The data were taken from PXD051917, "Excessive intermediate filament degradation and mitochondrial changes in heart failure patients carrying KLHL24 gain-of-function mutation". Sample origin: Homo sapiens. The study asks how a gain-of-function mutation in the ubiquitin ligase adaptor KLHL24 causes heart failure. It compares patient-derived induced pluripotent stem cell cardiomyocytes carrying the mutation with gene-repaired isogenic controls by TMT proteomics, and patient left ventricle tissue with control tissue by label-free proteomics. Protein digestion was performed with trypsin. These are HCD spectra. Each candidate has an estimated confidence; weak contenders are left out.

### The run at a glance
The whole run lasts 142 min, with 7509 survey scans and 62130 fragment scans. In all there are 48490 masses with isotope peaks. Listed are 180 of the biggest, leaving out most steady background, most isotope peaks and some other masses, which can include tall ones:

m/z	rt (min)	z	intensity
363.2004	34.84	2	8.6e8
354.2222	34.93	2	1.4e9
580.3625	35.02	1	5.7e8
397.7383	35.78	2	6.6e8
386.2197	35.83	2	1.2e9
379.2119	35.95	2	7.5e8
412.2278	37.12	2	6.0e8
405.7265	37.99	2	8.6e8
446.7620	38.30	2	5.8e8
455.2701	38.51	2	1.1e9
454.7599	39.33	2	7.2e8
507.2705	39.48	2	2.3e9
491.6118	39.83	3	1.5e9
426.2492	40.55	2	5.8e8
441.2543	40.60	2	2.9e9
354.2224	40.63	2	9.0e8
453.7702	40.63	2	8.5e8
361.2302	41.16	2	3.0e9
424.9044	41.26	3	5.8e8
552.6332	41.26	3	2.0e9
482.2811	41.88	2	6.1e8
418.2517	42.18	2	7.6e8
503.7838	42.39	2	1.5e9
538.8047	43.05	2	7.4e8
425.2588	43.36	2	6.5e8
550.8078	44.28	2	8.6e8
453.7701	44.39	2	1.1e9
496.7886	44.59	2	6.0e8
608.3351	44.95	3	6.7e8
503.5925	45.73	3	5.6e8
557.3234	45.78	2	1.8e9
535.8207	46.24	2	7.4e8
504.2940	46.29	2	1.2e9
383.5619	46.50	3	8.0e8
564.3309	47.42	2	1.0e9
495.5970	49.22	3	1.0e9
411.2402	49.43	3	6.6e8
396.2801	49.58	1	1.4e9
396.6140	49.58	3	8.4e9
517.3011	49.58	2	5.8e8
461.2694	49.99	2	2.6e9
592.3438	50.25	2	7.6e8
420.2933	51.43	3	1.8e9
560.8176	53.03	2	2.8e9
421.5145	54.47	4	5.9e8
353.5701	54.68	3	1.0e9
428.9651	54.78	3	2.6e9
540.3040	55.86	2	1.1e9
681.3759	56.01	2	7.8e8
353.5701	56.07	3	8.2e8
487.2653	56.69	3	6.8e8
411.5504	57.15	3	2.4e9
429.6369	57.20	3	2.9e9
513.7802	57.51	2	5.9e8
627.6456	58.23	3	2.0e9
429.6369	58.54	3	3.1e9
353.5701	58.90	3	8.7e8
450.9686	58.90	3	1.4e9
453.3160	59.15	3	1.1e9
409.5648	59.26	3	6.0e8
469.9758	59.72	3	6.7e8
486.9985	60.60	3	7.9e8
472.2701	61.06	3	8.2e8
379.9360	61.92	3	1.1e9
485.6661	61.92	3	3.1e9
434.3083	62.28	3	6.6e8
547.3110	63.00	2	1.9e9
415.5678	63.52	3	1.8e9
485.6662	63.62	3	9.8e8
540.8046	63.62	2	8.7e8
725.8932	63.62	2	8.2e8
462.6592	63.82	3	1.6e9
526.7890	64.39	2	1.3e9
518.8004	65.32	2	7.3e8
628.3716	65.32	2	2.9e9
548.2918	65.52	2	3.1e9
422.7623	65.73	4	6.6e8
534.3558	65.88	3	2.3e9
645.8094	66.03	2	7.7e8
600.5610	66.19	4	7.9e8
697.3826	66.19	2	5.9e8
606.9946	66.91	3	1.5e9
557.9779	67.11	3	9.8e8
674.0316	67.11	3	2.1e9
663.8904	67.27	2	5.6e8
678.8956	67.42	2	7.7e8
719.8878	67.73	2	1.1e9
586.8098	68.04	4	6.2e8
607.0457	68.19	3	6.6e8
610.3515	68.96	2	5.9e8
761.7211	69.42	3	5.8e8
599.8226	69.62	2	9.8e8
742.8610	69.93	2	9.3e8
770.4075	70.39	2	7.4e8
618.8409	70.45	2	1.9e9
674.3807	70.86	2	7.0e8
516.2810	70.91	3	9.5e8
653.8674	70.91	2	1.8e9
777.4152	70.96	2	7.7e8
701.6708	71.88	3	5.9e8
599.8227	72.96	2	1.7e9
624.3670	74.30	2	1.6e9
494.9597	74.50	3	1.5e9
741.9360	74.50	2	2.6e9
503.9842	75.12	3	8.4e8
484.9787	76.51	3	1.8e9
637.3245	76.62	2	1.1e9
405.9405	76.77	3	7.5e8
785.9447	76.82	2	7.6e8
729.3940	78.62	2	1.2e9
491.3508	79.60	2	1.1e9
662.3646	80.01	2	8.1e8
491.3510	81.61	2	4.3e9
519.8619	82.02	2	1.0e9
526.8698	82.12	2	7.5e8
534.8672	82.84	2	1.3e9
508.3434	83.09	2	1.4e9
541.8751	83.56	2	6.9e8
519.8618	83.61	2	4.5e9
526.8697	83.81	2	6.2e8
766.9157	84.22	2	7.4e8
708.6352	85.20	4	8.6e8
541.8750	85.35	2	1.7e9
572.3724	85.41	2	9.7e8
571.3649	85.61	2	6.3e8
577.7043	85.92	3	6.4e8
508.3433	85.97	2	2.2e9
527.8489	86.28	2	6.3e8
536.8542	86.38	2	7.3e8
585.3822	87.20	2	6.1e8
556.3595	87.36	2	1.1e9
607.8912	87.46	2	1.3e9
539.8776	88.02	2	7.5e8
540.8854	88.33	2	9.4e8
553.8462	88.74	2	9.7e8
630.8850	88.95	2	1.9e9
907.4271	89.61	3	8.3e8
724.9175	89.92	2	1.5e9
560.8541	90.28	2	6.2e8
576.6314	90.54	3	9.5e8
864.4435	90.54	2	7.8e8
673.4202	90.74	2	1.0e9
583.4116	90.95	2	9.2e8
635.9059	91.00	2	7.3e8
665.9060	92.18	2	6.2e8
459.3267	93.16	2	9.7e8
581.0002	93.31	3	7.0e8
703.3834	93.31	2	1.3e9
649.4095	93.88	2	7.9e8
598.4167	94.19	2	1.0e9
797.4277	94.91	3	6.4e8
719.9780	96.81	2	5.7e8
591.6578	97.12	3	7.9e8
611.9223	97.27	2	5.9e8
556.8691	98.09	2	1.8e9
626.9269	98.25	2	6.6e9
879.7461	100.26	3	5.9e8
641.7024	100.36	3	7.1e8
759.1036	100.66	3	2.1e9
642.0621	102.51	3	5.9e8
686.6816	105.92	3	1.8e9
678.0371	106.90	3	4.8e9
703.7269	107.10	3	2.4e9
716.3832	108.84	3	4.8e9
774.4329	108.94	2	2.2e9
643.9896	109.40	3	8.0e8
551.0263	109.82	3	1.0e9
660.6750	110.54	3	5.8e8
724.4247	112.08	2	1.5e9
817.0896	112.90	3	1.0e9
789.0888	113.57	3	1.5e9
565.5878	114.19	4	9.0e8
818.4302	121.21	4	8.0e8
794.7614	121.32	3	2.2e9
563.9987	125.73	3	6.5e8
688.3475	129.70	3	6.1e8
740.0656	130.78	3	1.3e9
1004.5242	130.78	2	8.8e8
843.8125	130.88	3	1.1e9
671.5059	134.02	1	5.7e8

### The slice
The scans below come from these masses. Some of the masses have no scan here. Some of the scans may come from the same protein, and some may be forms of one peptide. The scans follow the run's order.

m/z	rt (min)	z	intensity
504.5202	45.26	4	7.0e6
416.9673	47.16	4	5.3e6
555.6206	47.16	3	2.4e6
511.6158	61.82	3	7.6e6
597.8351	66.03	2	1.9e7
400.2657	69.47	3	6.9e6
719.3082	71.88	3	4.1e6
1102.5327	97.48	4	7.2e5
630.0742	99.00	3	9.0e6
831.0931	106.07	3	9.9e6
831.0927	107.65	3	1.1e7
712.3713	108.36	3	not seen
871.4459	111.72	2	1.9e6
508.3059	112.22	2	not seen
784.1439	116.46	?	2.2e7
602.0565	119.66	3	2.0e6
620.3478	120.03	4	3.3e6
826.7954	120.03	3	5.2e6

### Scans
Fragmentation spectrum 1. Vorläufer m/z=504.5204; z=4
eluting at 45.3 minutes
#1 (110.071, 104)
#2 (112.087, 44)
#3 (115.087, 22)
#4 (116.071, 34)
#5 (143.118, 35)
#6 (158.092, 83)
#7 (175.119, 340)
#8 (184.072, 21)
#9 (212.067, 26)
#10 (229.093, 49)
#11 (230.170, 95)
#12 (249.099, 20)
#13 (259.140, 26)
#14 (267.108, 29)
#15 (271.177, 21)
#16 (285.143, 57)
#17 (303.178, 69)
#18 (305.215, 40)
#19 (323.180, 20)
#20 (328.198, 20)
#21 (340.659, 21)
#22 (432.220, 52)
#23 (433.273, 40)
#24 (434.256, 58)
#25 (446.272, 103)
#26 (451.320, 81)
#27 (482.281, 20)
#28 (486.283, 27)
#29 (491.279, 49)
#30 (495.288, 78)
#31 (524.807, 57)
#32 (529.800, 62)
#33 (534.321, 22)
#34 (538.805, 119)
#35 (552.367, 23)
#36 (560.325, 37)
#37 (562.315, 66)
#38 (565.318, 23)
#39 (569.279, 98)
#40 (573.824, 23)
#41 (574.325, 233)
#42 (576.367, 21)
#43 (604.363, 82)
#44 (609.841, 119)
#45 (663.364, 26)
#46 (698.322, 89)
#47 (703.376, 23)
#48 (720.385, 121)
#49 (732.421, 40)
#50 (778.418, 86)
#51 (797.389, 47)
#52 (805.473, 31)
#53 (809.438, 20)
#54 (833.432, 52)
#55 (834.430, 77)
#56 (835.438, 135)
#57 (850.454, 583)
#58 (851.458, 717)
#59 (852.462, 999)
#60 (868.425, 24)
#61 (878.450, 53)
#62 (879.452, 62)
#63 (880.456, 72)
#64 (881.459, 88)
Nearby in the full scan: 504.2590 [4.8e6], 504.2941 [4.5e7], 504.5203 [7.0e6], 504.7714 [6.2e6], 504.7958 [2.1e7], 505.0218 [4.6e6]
Peak annotations: imm(H) at 110.07, imm(R-NH3) at 112.09, y1-NH3 at 158.09, y1 at 175.12, b2-NH3²⁺ at 271.18, y4²⁺ at 285.14, y2 at 303.18, intact tag at 305.22, y5-H2O²⁺ at 340.66, y3 at 432.22, b7-H2O²⁺ at 486.28, b7²⁺ at 495.29, b8-H2O²⁺ at 529.80, b8²⁺ at 538.81, b9-H2O²⁺ at 565.32, y4 at 569.28, b9²⁺ at 574.33, b10²⁺ at 609.84, y5 at 698.32, y6 at 797.39, y7 at 868.43
Interpretation: (+304.21)-RPASVSSSAAVEHEQR
Estimated probability: 99%
Competing matches: -

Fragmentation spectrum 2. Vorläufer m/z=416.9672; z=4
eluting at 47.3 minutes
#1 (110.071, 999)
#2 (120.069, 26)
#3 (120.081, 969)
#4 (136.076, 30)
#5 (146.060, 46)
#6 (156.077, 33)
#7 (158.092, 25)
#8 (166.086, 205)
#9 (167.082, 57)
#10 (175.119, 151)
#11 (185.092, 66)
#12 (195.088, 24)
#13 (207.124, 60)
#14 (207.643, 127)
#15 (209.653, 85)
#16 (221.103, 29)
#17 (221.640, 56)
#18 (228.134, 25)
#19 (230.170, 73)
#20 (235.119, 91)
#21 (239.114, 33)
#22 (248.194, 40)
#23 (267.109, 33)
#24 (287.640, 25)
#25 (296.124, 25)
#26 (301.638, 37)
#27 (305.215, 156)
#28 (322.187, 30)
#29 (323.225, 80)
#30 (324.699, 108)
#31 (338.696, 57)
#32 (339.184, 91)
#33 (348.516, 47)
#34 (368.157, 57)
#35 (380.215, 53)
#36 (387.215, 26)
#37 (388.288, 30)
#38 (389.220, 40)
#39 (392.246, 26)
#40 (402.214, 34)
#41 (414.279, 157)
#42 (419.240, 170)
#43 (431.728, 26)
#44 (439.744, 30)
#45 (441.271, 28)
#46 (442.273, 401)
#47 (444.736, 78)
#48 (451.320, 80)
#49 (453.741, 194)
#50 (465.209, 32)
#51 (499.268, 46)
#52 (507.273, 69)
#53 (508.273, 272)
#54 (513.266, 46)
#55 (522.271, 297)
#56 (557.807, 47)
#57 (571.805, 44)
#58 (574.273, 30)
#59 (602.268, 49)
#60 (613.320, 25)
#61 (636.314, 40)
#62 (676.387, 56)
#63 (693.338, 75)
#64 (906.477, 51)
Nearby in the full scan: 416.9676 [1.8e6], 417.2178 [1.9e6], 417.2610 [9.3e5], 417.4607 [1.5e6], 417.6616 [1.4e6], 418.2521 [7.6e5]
Peak annotations: imm(H) at 110.07, imm(F) at 120.08, y1 at 166.09, internal PH-CO at 207.12, internal HT-H2O at 221.10, b1²⁺ at 221.64, internal VQ at 228.13, internal PH at 235.12, internal HT at 239.11, internal EH at 267.11, intact tag at 305.22, b3²⁺ at 338.70, b6³⁺ at 348.52, internal HTE at 368.16, b4-H2O²⁺ at 380.22, b4²⁺ at 389.22, a1 at 414.28, b1 at 442.27, b5-H2O²⁺ at 444.74, b5²⁺ at 453.74, internal PHTE at 465.21, b6-H2O²⁺ at 513.27, b6²⁺ at 522.27, b7²⁺ at 571.81, internal PHTEH at 602.27, b3 at 676.39, b5 at 906.48
Interpretation: (+304.21)-HPHTEHVQQTF
Estimated probability: 99%
Competing matches: -

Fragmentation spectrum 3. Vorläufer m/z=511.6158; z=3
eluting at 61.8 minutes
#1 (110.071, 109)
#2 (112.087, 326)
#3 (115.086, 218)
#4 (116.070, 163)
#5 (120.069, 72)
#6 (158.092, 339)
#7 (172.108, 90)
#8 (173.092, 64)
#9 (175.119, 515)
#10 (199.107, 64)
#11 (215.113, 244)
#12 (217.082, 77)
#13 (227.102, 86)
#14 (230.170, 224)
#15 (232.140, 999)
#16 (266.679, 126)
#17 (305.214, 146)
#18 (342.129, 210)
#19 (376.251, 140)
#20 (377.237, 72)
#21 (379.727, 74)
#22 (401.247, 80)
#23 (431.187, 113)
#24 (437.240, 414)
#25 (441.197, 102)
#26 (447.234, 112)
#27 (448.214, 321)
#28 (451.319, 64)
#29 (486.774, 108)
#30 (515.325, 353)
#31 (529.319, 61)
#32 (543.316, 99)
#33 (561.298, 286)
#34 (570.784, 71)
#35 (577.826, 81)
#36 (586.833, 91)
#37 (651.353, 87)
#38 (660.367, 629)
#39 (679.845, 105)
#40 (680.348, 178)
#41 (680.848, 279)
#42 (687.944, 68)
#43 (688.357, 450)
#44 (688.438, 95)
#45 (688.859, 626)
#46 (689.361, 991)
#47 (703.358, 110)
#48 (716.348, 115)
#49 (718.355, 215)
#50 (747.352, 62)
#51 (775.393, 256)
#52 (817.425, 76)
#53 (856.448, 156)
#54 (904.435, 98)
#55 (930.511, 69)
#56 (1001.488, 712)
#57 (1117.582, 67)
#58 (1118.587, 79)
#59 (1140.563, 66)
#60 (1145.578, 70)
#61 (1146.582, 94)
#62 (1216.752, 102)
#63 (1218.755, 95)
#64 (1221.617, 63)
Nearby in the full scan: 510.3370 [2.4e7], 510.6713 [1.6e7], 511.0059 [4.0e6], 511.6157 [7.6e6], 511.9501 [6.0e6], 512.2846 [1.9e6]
Peak annotations: imm(R-NH3) at 112.09, y1-NH3 at 158.09, y1 at 175.12, internal PE-CO at 199.11, y2-NH3 at 215.11, internal SE at 217.08, internal PE at 227.10, y2 at 232.14, b2²⁺ at 266.68, intact tag at 305.21, internal PED at 342.13, b1 at 376.25, b4²⁺ at 379.73, y4-NH3 at 431.19, b5²⁺ at 437.24, internal PEDV at 441.20, y4 at 448.21, b6²⁺ at 486.77, b2-NH3 at 515.33, b7²⁺ at 543.32, y5 at 561.30, y10-NH3²⁺ at 570.78, b8-H2O²⁺ at 577.83, b8²⁺ at 586.83, b9²⁺ at 651.35, y6 at 660.37, y7 at 775.39, b5-NH3 at 856.45, y8 at 904.44, y9 at 1001.49, y10-NH3 at 1140.56
Interpretation: (+304.21)-ARPEDVISEGR
Estimated probability: 99%
Competing matches: -

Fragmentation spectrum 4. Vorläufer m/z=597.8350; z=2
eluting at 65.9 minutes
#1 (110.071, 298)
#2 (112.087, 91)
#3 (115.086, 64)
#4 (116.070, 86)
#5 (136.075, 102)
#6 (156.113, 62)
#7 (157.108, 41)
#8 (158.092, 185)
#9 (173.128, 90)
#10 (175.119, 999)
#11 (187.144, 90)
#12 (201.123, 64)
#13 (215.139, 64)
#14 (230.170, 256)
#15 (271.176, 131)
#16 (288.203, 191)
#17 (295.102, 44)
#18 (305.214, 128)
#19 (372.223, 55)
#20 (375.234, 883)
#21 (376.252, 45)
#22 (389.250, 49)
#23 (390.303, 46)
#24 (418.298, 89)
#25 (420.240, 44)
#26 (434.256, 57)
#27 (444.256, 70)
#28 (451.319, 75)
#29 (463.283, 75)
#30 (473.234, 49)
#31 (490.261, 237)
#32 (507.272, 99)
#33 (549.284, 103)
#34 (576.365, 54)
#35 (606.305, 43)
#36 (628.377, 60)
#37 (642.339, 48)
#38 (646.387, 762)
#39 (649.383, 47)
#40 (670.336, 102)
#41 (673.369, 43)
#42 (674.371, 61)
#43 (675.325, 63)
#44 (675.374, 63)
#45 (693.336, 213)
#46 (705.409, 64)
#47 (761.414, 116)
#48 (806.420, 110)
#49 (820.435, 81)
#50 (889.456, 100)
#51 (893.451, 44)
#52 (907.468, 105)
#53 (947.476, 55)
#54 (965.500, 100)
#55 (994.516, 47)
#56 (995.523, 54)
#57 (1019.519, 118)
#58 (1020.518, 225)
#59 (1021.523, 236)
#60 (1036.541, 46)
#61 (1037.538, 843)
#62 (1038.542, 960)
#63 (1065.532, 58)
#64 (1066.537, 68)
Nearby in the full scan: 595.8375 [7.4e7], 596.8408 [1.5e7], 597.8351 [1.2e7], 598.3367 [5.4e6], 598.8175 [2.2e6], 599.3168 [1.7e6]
Peak annotations: imm(R-NH3) at 112.09, y1-H2O at 157.11, y1-NH3 at 158.09, y1 at 175.12, y2-NH3 at 271.18, y2 at 288.20, intact tag at 305.21, y3-NH3 at 372.22, y3 at 389.25, b1 at 434.26, b2 at 549.28, b3 at 606.31, y6-H2O at 628.38, y6 at 646.39, b4-H2O at 675.33, b4 at 693.34, y7 at 761.41, b5 at 806.42, b6-H2O at 889.46, b6 at 907.47
Interpretation: (+304.21)-EDGSLTIR
Estimated probability: 99%
Competing matches: -

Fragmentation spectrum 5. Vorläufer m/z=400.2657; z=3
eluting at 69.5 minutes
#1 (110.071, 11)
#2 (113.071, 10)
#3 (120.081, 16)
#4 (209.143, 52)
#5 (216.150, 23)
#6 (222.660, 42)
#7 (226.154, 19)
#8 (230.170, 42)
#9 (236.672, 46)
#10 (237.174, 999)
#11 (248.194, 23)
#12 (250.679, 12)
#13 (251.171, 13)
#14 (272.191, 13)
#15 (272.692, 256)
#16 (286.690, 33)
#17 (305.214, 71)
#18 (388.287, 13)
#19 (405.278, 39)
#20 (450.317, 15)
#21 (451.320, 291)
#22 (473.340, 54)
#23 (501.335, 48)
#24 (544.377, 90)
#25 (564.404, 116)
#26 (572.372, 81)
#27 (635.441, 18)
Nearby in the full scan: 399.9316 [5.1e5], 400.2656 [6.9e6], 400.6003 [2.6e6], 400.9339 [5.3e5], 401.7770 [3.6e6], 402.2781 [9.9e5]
Peak annotations: none
Interpretation: unidentified

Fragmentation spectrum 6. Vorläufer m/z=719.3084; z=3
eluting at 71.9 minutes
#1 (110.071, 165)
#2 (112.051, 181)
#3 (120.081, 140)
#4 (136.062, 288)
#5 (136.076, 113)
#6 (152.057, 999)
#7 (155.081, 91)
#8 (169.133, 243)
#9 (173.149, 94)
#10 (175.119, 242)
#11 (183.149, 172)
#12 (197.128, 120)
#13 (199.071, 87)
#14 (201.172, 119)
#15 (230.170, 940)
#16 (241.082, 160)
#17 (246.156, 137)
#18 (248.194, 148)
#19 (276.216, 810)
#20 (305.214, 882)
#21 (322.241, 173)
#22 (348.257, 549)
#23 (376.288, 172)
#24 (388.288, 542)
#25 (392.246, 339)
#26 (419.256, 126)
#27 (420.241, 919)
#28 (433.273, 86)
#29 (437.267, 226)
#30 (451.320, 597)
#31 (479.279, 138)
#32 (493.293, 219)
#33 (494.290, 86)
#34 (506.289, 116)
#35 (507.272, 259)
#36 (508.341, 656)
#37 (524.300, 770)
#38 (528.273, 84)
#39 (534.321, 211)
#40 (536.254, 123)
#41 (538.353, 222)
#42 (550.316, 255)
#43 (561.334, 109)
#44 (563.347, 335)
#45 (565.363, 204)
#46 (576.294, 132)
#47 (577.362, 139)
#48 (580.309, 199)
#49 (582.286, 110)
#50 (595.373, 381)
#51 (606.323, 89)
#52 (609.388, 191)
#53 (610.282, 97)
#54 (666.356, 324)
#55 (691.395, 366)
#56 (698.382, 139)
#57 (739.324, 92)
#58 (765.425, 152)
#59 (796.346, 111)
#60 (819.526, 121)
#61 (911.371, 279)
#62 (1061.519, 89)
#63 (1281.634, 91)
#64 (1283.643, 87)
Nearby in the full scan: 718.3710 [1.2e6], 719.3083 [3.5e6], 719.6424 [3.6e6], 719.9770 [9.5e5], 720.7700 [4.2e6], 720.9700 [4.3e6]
Peak annotations: none
Interpretation: no confident match

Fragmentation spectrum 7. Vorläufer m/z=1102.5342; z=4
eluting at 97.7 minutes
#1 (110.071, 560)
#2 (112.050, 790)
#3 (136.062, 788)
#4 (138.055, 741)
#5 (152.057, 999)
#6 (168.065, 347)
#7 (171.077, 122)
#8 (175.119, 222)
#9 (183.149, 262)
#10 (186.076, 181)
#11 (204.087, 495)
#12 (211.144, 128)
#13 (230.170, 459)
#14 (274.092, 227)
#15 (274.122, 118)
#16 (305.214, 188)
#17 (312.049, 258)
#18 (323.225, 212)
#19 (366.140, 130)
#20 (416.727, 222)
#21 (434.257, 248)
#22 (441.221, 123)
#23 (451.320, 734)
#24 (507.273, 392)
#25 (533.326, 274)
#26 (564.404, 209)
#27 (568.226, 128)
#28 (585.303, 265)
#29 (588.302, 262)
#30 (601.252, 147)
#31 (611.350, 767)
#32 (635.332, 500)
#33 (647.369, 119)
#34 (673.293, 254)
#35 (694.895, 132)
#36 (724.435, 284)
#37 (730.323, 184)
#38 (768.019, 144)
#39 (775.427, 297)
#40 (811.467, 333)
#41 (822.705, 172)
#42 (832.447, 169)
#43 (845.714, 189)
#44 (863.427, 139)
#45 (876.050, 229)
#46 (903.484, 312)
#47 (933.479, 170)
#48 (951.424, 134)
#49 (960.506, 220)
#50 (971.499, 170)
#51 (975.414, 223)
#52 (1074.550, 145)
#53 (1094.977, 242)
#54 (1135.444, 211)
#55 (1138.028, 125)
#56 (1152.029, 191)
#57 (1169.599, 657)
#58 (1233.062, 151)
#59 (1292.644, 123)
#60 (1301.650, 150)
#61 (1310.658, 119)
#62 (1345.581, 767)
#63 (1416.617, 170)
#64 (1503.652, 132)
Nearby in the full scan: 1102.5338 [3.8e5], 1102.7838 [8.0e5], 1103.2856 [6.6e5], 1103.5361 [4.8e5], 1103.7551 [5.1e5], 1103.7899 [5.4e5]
Peak annotations: imm(H) at 110.07, y1 at 175.12, intact tag at 305.21, b1 at 434.26, y3 at 441.22, b2 at 533.33, y8²⁺ at 568.23, y4 at 601.25, b4 at 647.37, y10²⁺ at 673.29, b5 at 775.43, b6 at 832.45, b7 at 903.48, b8 at 960.51, y7 at 975.41, b9 at 1074.55, y8 at 1135.44, b25-NH3²⁺ at 1301.65, y10 at 1345.58, y11 at 1416.62, y12 at 1503.65
Interpretation: (+304.21)-EVGGQGAGNTGGLEPVHPASLPDSSLATSAPLC(+57.02)C(+57.02)TLC(+57.02)HER
Estimated probability: 90%
Competing matches: -

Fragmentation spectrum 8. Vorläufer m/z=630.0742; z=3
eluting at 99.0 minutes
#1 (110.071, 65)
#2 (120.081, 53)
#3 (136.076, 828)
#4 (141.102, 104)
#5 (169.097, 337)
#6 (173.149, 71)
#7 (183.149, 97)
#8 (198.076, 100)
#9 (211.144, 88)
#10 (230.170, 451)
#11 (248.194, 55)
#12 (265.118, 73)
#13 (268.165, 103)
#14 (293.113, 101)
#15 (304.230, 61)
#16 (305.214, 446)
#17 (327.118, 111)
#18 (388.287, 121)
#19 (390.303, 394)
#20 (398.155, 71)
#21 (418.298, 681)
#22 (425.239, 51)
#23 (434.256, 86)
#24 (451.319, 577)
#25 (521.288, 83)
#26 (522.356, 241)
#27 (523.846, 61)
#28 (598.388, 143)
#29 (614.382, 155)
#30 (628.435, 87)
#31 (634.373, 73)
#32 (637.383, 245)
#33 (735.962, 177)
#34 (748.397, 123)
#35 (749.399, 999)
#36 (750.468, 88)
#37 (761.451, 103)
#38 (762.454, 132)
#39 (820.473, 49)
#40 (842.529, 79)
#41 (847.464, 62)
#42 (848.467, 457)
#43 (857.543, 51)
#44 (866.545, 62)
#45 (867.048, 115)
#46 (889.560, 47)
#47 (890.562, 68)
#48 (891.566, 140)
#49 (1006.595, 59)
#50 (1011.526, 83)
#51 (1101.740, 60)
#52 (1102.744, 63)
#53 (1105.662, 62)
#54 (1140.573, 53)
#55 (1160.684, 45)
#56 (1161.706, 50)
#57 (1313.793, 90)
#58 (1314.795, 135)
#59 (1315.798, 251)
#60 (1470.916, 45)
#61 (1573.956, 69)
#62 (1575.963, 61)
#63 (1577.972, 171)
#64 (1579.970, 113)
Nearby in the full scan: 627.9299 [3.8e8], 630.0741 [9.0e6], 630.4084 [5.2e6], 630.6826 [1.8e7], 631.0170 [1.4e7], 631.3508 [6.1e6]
Peak annotations: imm(Y) at 136.08, intact tag at 305.21, a1 at 390.30, b1 at 418.30, internal PIVD at 425.24, y1 at 451.32, y3²⁺ at 523.85, y2 at 614.38, b3 at 628.44, y7²⁺ at 735.96, b5 at 842.53, internal PIVDK(+304.21) at 857.54, y4 at 1161.71, y7 at 1470.92
Interpretation: (+304.21)-LPIVDK(+304.21)YK(+304.21)
Estimated probability: 99%
Competing matches: -
Probably co-isolated: (+304.21)-ESLDVYELDAK(+304.21) (3+), giving b2 at 521.29, y2 at 522.36, b3 at 634.37, y3 at 637.38, b4 at 749.40, y4 at 750.47, b5 at 848.47, b6 at 1011.53, b7 at 1140.57

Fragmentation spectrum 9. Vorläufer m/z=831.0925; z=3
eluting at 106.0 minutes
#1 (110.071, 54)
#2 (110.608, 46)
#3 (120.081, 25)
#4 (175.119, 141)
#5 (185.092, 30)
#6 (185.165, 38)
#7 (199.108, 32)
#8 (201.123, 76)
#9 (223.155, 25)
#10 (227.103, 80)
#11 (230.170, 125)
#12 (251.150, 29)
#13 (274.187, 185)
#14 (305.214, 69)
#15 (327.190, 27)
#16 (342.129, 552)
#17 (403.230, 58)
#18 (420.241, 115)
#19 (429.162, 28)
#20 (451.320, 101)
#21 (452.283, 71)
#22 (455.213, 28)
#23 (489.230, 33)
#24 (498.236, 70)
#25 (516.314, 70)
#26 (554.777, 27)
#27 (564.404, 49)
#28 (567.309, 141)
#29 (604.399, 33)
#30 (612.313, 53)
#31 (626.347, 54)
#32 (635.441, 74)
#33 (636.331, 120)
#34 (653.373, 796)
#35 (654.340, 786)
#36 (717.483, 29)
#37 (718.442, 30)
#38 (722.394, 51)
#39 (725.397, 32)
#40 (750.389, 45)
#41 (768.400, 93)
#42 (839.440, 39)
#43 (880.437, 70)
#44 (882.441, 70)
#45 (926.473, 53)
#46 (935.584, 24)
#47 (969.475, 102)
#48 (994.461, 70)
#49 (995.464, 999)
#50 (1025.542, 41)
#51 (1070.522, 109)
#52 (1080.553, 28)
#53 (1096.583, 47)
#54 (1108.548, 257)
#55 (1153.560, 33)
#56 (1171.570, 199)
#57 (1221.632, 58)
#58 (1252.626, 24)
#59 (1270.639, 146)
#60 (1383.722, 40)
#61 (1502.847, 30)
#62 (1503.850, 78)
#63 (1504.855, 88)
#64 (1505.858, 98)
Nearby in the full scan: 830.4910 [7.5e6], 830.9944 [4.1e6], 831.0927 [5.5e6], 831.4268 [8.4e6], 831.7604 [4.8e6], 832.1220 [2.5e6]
Peak annotations: imm(H) at 110.07, imm(F) at 120.08, y1 at 175.12, internal SP at 185.09, internal PE-CO at 199.11, internal VT at 201.12, internal HI-CO at 223.16, internal PE at 227.10, internal HI at 251.15, y2 at 274.19, intact tag at 305.21, y5²⁺ at 327.19, internal PED at 342.13, y3 at 403.23, b1 at 420.24, internal SPED at 429.16, internal PEDI at 455.21, y4 at 516.31, b2 at 567.31, a3 at 626.35, b3-H2O at 636.33, y5 at 653.37, b3 at 654.34, y6-H2O at 750.39, y6 at 768.40, b5 at 880.44, y7 at 882.44, y8 at 969.48, b6 at 995.46, y9 at 1070.52, a7 at 1080.55, b7 at 1108.55, y10-H2O at 1153.56, y10 at 1171.57, b8 at 1221.63, y11-H2O at 1252.63, y11 at 1270.64, y12 at 1383.72
Interpretation: (+304.21)-DFSPEDIIVTTSNN(+0.98)HIEVR
Estimated probability: 95%
Competing matches: -

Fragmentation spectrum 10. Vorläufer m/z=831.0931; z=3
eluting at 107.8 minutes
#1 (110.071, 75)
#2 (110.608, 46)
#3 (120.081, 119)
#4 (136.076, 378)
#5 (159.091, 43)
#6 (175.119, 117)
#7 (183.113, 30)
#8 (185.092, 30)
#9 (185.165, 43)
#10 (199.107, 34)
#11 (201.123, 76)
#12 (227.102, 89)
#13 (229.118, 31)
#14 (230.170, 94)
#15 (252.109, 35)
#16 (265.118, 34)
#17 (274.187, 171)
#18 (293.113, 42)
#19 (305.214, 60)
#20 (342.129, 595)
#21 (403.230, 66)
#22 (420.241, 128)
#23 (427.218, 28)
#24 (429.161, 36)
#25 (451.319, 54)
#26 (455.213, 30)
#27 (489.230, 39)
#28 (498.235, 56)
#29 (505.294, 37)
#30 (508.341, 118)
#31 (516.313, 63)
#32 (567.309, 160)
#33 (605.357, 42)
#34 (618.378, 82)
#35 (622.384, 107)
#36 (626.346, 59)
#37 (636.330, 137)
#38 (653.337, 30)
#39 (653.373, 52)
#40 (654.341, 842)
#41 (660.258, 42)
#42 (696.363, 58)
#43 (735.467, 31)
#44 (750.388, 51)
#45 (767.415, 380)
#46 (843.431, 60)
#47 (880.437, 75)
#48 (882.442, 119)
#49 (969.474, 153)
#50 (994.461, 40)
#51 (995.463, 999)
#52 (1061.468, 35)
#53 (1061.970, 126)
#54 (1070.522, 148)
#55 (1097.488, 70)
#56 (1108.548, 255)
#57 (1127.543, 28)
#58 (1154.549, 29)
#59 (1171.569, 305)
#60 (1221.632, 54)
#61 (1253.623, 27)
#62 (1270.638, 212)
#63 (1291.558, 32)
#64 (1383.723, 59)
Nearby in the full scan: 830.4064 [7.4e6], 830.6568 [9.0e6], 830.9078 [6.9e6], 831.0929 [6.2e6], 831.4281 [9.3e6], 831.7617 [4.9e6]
The same precursor as scan 9, but 2 min later. A modification may sit on another residue here, which would move the fragments between the two sites. Recurring here: scan 9's y4, y5, y7, y8, y9, y10, y11 and y12.
Peak annotations: imm(H) at 110.07, imm(F) at 120.08, y1 at 175.12, internal VT-H2O at 183.11, internal SP at 185.09, internal PE-CO at 199.11, internal VT at 201.12, internal PE at 227.10, internal DI at 229.12, internal NH at 252.11, y2 at 274.19, intact tag at 305.21, internal PED at 342.13, y3 at 403.23, b1 at 420.24, internal SPED at 429.16, internal PEDI at 455.21, y4 at 516.31, b2 at 567.31, a3 at 626.35, b3-H2O at 636.33, y5 at 653.37, b3 at 654.34, y6-NH3 at 750.39, y6 at 767.42, b5 at 880.44, y7 at 882.44, y8 at 969.47, b6 at 995.46, y9 at 1070.52, b7 at 1108.55, y10-NH3 at 1154.55, y10 at 1171.57, b8 at 1221.63, y11 at 1270.64, y12 at 1383.72
Interpretation: (+304.21)-DFSPEDIIVTTSN(+0.98)NHIEVR
Estimated probability: 99%
Competing matches: -

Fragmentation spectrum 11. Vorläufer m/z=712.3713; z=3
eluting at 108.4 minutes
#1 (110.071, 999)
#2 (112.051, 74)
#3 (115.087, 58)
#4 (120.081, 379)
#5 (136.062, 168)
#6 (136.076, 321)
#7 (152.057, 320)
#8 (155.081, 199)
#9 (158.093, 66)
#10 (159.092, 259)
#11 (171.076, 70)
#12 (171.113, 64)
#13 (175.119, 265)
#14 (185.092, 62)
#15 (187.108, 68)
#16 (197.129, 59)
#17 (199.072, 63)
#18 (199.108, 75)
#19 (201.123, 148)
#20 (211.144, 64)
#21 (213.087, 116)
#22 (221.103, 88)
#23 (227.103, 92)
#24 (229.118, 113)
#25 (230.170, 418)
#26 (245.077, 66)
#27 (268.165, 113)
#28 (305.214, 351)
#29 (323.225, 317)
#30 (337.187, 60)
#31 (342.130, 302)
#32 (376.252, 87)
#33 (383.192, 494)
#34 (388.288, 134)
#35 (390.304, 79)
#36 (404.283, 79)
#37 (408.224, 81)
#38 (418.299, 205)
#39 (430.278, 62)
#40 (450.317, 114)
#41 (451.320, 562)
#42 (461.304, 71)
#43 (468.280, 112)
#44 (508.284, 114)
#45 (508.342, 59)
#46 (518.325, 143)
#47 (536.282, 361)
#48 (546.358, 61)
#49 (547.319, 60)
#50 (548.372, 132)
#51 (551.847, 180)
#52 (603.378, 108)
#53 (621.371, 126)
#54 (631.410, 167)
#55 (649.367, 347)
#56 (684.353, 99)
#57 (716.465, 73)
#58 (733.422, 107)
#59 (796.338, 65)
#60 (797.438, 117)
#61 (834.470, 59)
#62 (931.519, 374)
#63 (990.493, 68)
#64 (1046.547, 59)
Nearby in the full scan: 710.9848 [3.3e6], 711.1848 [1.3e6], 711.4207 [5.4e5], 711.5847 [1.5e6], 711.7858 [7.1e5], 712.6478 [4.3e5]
Peak annotations: y1-NH3 at 158.09, y1 at 175.12, intact tag at 305.21, b1 at 408.22, a2 at 508.28, b2 at 536.28, y5 at 547.32, a3 at 621.37, b3 at 649.37, y7 at 733.42, y8 at 834.47, y9 at 931.52, b6 at 990.49, y10 at 1046.55
Interpretation: (+304.21)-CQLPEDVDPTSVTSALR
Estimated probability: 99%
Competing matches: -

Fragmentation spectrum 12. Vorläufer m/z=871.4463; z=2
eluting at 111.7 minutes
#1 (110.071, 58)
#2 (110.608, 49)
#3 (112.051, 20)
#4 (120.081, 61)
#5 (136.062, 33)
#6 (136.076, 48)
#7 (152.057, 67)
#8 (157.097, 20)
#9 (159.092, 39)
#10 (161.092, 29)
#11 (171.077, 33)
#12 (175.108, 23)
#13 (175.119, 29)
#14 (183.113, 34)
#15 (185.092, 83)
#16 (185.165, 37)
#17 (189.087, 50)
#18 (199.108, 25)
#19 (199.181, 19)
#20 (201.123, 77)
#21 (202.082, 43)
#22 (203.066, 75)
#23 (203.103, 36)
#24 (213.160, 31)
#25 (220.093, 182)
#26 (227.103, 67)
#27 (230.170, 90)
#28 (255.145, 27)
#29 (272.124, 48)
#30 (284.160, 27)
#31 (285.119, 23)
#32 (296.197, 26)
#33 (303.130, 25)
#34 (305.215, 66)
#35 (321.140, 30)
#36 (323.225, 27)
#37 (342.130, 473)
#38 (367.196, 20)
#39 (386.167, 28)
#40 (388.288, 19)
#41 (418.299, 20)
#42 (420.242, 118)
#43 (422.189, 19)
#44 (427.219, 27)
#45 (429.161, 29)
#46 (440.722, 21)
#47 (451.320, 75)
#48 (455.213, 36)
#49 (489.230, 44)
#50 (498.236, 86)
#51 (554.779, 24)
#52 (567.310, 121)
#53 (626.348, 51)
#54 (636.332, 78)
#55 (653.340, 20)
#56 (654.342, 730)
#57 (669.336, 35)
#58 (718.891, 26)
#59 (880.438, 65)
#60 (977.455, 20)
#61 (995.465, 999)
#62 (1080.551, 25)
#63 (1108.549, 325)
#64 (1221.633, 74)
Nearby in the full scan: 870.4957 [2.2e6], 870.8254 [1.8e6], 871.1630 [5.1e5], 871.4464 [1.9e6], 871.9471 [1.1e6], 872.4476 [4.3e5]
Against scan 9, the neutral mass is about 749.38 Da lighter. Recurring here: that scan's b1, b2, b3, b5, b6, b7 and b8. Shifted by that mass: scan 9's y8 to 220.09 (y2 here), y9 to 321.14 (y3 here), y10 to 422.19 (y4 here).
Peak annotations: imm(F) at 120.08, internal SP-CO at 157.10, internal TS-CO at 161.09, internal TS-H2O at 171.08, internal TT-CO at 175.11, internal VT-H2O at 183.11, internal SP at 185.09, internal IV-CO at 185.17, internal TS at 189.09, internal PE-CO at 199.11, internal VT at 201.12, y2-H2O at 202.08, y2-NH3 at 203.07, internal TT at 203.10, internal IV at 213.16, y2 at 220.09, internal PE at 227.10, y3-H2O at 303.13, intact tag at 305.22, y3 at 321.14, internal PED at 342.13, b1 at 420.24, y4 at 422.19, internal SPED at 429.16, internal PEDI at 455.21, b2 at 567.31, a3 at 626.35, b3-H2O at 636.33, b3 at 654.34, b5 at 880.44, b6-H2O at 977.46, b6 at 995.47, a7 at 1080.55, b7 at 1108.55, b8 at 1221.63
Interpretation: (+304.21)-DFSPEDIIVTTSN
Estimated probability: 99%
Competing matches: -

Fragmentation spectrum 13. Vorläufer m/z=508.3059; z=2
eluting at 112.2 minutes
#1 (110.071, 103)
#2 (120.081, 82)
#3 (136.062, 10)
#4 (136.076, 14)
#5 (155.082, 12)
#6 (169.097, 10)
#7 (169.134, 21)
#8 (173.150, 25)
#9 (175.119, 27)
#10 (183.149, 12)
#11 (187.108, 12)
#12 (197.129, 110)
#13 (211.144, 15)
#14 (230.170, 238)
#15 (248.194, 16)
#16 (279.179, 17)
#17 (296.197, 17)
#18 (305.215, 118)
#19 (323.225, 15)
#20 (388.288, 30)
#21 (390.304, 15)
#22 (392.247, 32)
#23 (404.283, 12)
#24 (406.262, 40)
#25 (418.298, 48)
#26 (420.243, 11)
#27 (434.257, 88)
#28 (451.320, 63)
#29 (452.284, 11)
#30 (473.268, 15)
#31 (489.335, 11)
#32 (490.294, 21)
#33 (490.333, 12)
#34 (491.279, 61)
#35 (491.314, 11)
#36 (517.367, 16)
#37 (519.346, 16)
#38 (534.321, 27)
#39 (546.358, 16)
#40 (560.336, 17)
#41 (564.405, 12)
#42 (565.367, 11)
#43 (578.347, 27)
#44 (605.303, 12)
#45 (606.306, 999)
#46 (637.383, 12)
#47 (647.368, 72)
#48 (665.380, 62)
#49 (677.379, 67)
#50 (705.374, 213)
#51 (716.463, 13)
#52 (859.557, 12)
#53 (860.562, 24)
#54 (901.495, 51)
Peak annotations: none
Interpretation: unassigned

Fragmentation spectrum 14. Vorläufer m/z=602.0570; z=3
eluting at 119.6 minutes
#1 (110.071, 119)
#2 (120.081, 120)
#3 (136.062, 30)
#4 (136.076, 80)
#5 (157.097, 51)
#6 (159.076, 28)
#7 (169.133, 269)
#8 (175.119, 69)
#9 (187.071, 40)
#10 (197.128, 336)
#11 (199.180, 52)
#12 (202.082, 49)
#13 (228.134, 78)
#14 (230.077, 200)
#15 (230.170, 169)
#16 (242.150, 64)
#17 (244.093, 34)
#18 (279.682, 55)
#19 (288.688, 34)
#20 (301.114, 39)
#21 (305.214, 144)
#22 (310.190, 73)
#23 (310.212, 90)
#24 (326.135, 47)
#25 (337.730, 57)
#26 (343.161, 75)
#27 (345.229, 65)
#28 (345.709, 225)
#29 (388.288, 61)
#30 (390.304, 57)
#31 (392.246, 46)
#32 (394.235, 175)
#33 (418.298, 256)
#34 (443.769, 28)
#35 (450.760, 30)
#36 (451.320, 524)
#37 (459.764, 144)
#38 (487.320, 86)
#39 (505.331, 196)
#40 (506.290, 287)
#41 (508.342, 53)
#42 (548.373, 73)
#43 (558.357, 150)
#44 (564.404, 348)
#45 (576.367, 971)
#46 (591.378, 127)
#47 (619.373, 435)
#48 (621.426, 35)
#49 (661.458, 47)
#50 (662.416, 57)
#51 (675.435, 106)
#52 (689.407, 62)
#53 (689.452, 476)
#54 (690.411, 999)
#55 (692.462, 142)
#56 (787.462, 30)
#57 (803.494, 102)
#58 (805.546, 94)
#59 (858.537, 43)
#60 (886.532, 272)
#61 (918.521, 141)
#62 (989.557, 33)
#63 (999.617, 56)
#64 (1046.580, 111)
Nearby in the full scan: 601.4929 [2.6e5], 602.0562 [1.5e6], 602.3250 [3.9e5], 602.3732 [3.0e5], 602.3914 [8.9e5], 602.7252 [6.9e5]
Peak annotations: intact tag at 305.21, internal PVI at 310.21, b1 at 392.25, y1 at 451.32, b2 at 506.29, y2 at 564.40, a3 at 591.38, b3 at 619.37, a4 at 662.42, y3-NH3 at 675.44, b4 at 690.41, y3 at 692.46, b5 at 787.46, y4 at 805.55, a6 at 858.54, b6 at 886.53, b7 at 999.62
Interpretation: (+304.21)-SNLAPVILQLK(+304.21)
Estimated probability: 99%
Competing matches: -

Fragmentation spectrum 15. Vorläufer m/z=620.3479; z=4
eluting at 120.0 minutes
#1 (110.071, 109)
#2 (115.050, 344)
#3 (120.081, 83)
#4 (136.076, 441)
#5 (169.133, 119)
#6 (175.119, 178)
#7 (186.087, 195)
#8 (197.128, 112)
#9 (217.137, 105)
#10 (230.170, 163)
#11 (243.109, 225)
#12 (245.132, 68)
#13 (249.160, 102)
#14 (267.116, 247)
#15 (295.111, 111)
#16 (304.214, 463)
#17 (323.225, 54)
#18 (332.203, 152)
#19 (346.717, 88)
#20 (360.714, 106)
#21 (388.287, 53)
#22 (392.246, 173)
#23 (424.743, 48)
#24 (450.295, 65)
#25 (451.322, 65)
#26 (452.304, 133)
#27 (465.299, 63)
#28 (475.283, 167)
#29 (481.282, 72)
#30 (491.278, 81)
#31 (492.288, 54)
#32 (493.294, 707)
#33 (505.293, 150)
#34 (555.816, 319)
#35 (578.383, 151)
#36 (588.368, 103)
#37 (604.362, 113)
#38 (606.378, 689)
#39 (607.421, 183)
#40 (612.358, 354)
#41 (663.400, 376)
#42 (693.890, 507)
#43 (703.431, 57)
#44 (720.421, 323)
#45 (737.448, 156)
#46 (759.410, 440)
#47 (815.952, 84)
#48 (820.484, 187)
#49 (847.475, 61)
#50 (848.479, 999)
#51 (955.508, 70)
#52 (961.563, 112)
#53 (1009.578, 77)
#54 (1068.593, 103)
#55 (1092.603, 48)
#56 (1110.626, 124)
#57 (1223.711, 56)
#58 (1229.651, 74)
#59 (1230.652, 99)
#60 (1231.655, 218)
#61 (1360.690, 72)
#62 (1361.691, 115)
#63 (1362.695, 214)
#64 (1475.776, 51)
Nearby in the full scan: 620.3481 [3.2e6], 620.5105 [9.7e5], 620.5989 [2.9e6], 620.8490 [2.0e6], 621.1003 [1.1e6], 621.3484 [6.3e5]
Peak annotations: internal GG at 115.05, imm(Y) at 136.08, y1 at 175.12, internal GQ at 186.09, internal IM-CO at 217.14, internal GGQ at 243.11, internal IM at 245.13, internal MY-CO at 267.12, internal MY at 295.11, y2²⁺ at 304.21, b1 at 392.25, a2 at 465.30, b2-H2O at 475.28, b2 at 493.29, y6²⁺ at 505.29, y7²⁺ at 555.82, a3 at 578.38, b3-H2O at 588.37, b3 at 606.38, y2 at 607.42, y8²⁺ at 612.36, b4 at 663.40, y9²⁺ at 693.89, b5 at 720.42, y10²⁺ at 759.41, y11²⁺ at 815.95, a6 at 820.48, b6 at 848.48, b7 at 961.56, y6 at 1009.58, b8 at 1092.60, y7 at 1110.63, y8 at 1223.71
Interpretation: (+304.21)-STIGGQIMYLTGMVDK(+304.21)R
Estimated probability: 99%
Competing matches: -

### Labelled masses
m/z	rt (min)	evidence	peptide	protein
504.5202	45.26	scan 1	(+304.21)-RPASVSSSAAVEHEQR	IRF2BP2
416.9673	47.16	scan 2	(+304.21)-HPHTEHVQQTF	HSPB7
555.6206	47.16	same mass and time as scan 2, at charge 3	(+304.21)-HPHTEHVQQTF	HSPB7
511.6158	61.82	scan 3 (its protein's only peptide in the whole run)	(+304.21)-ARPEDVISEGR	MPST (rests on one peptide)
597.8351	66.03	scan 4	(+304.21)-EDGSLTIR	HSPB7
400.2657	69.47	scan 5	not assigned	-
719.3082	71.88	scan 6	not assigned	-
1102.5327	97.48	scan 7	(+304.21)-EVGGQGAGNTGGLEPVHPASLPDSSLATSAPLC(+57.02)C(+57.02)TLC(+57.02)HER	IRF2BP2
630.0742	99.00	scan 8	(+304.21)-LPIVDK(+304.21)YK(+304.21)	GSPT1 (or a close relative)
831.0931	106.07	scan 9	(+304.21)-DFSPEDIIVTTSNN(+0.98)HIEVR	HSPB7
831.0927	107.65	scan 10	(+304.21)-DFSPEDIIVTTSN(+0.98)NHIEVR	HSPB7
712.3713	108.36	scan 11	(+304.21)-CQLPEDVDPTSVTSALR	HSPB7
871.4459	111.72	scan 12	(+304.21)-DFSPEDIIVTTSN	HSPB7
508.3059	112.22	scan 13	not assigned	-
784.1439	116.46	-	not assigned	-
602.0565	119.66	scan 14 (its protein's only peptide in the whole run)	(+304.21)-SNLAPVILQLK(+304.21)	DHX35 (rests on one peptide)
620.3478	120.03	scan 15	(+304.21)-STIGGQIMYLTGMVDK(+304.21)R	GSPT1
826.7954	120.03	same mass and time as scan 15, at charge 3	(+304.21)-STIGGQIMYLTGMVDK(+304.21)R	GSPT1

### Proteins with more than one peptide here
- Scans 1 and 7: 2 peptides of Interferon regulatory factor 2-binding protein 2 (IRF2BP2, Q7Z5L9). These scans cover residues 237-252 and 473-512 of its 587 residues.
- Scans 2, 4, 9, 10, 11 and 12: 5 peptides of Heat shock protein beta-7 (HSPB7, Q9UBY9). These scans cover residues 90-108, 126-150 and 154-164 of its 170 residues.
- Scans 8 and 15: 2 peptides of Eukaryotic peptide chain release factor GTP-binding subunit ERF3A (GSPT1, P15170). These scans cover residues 88-104 and 304-311 of its 499 residues. 1 of the peptides could also come from a close relative.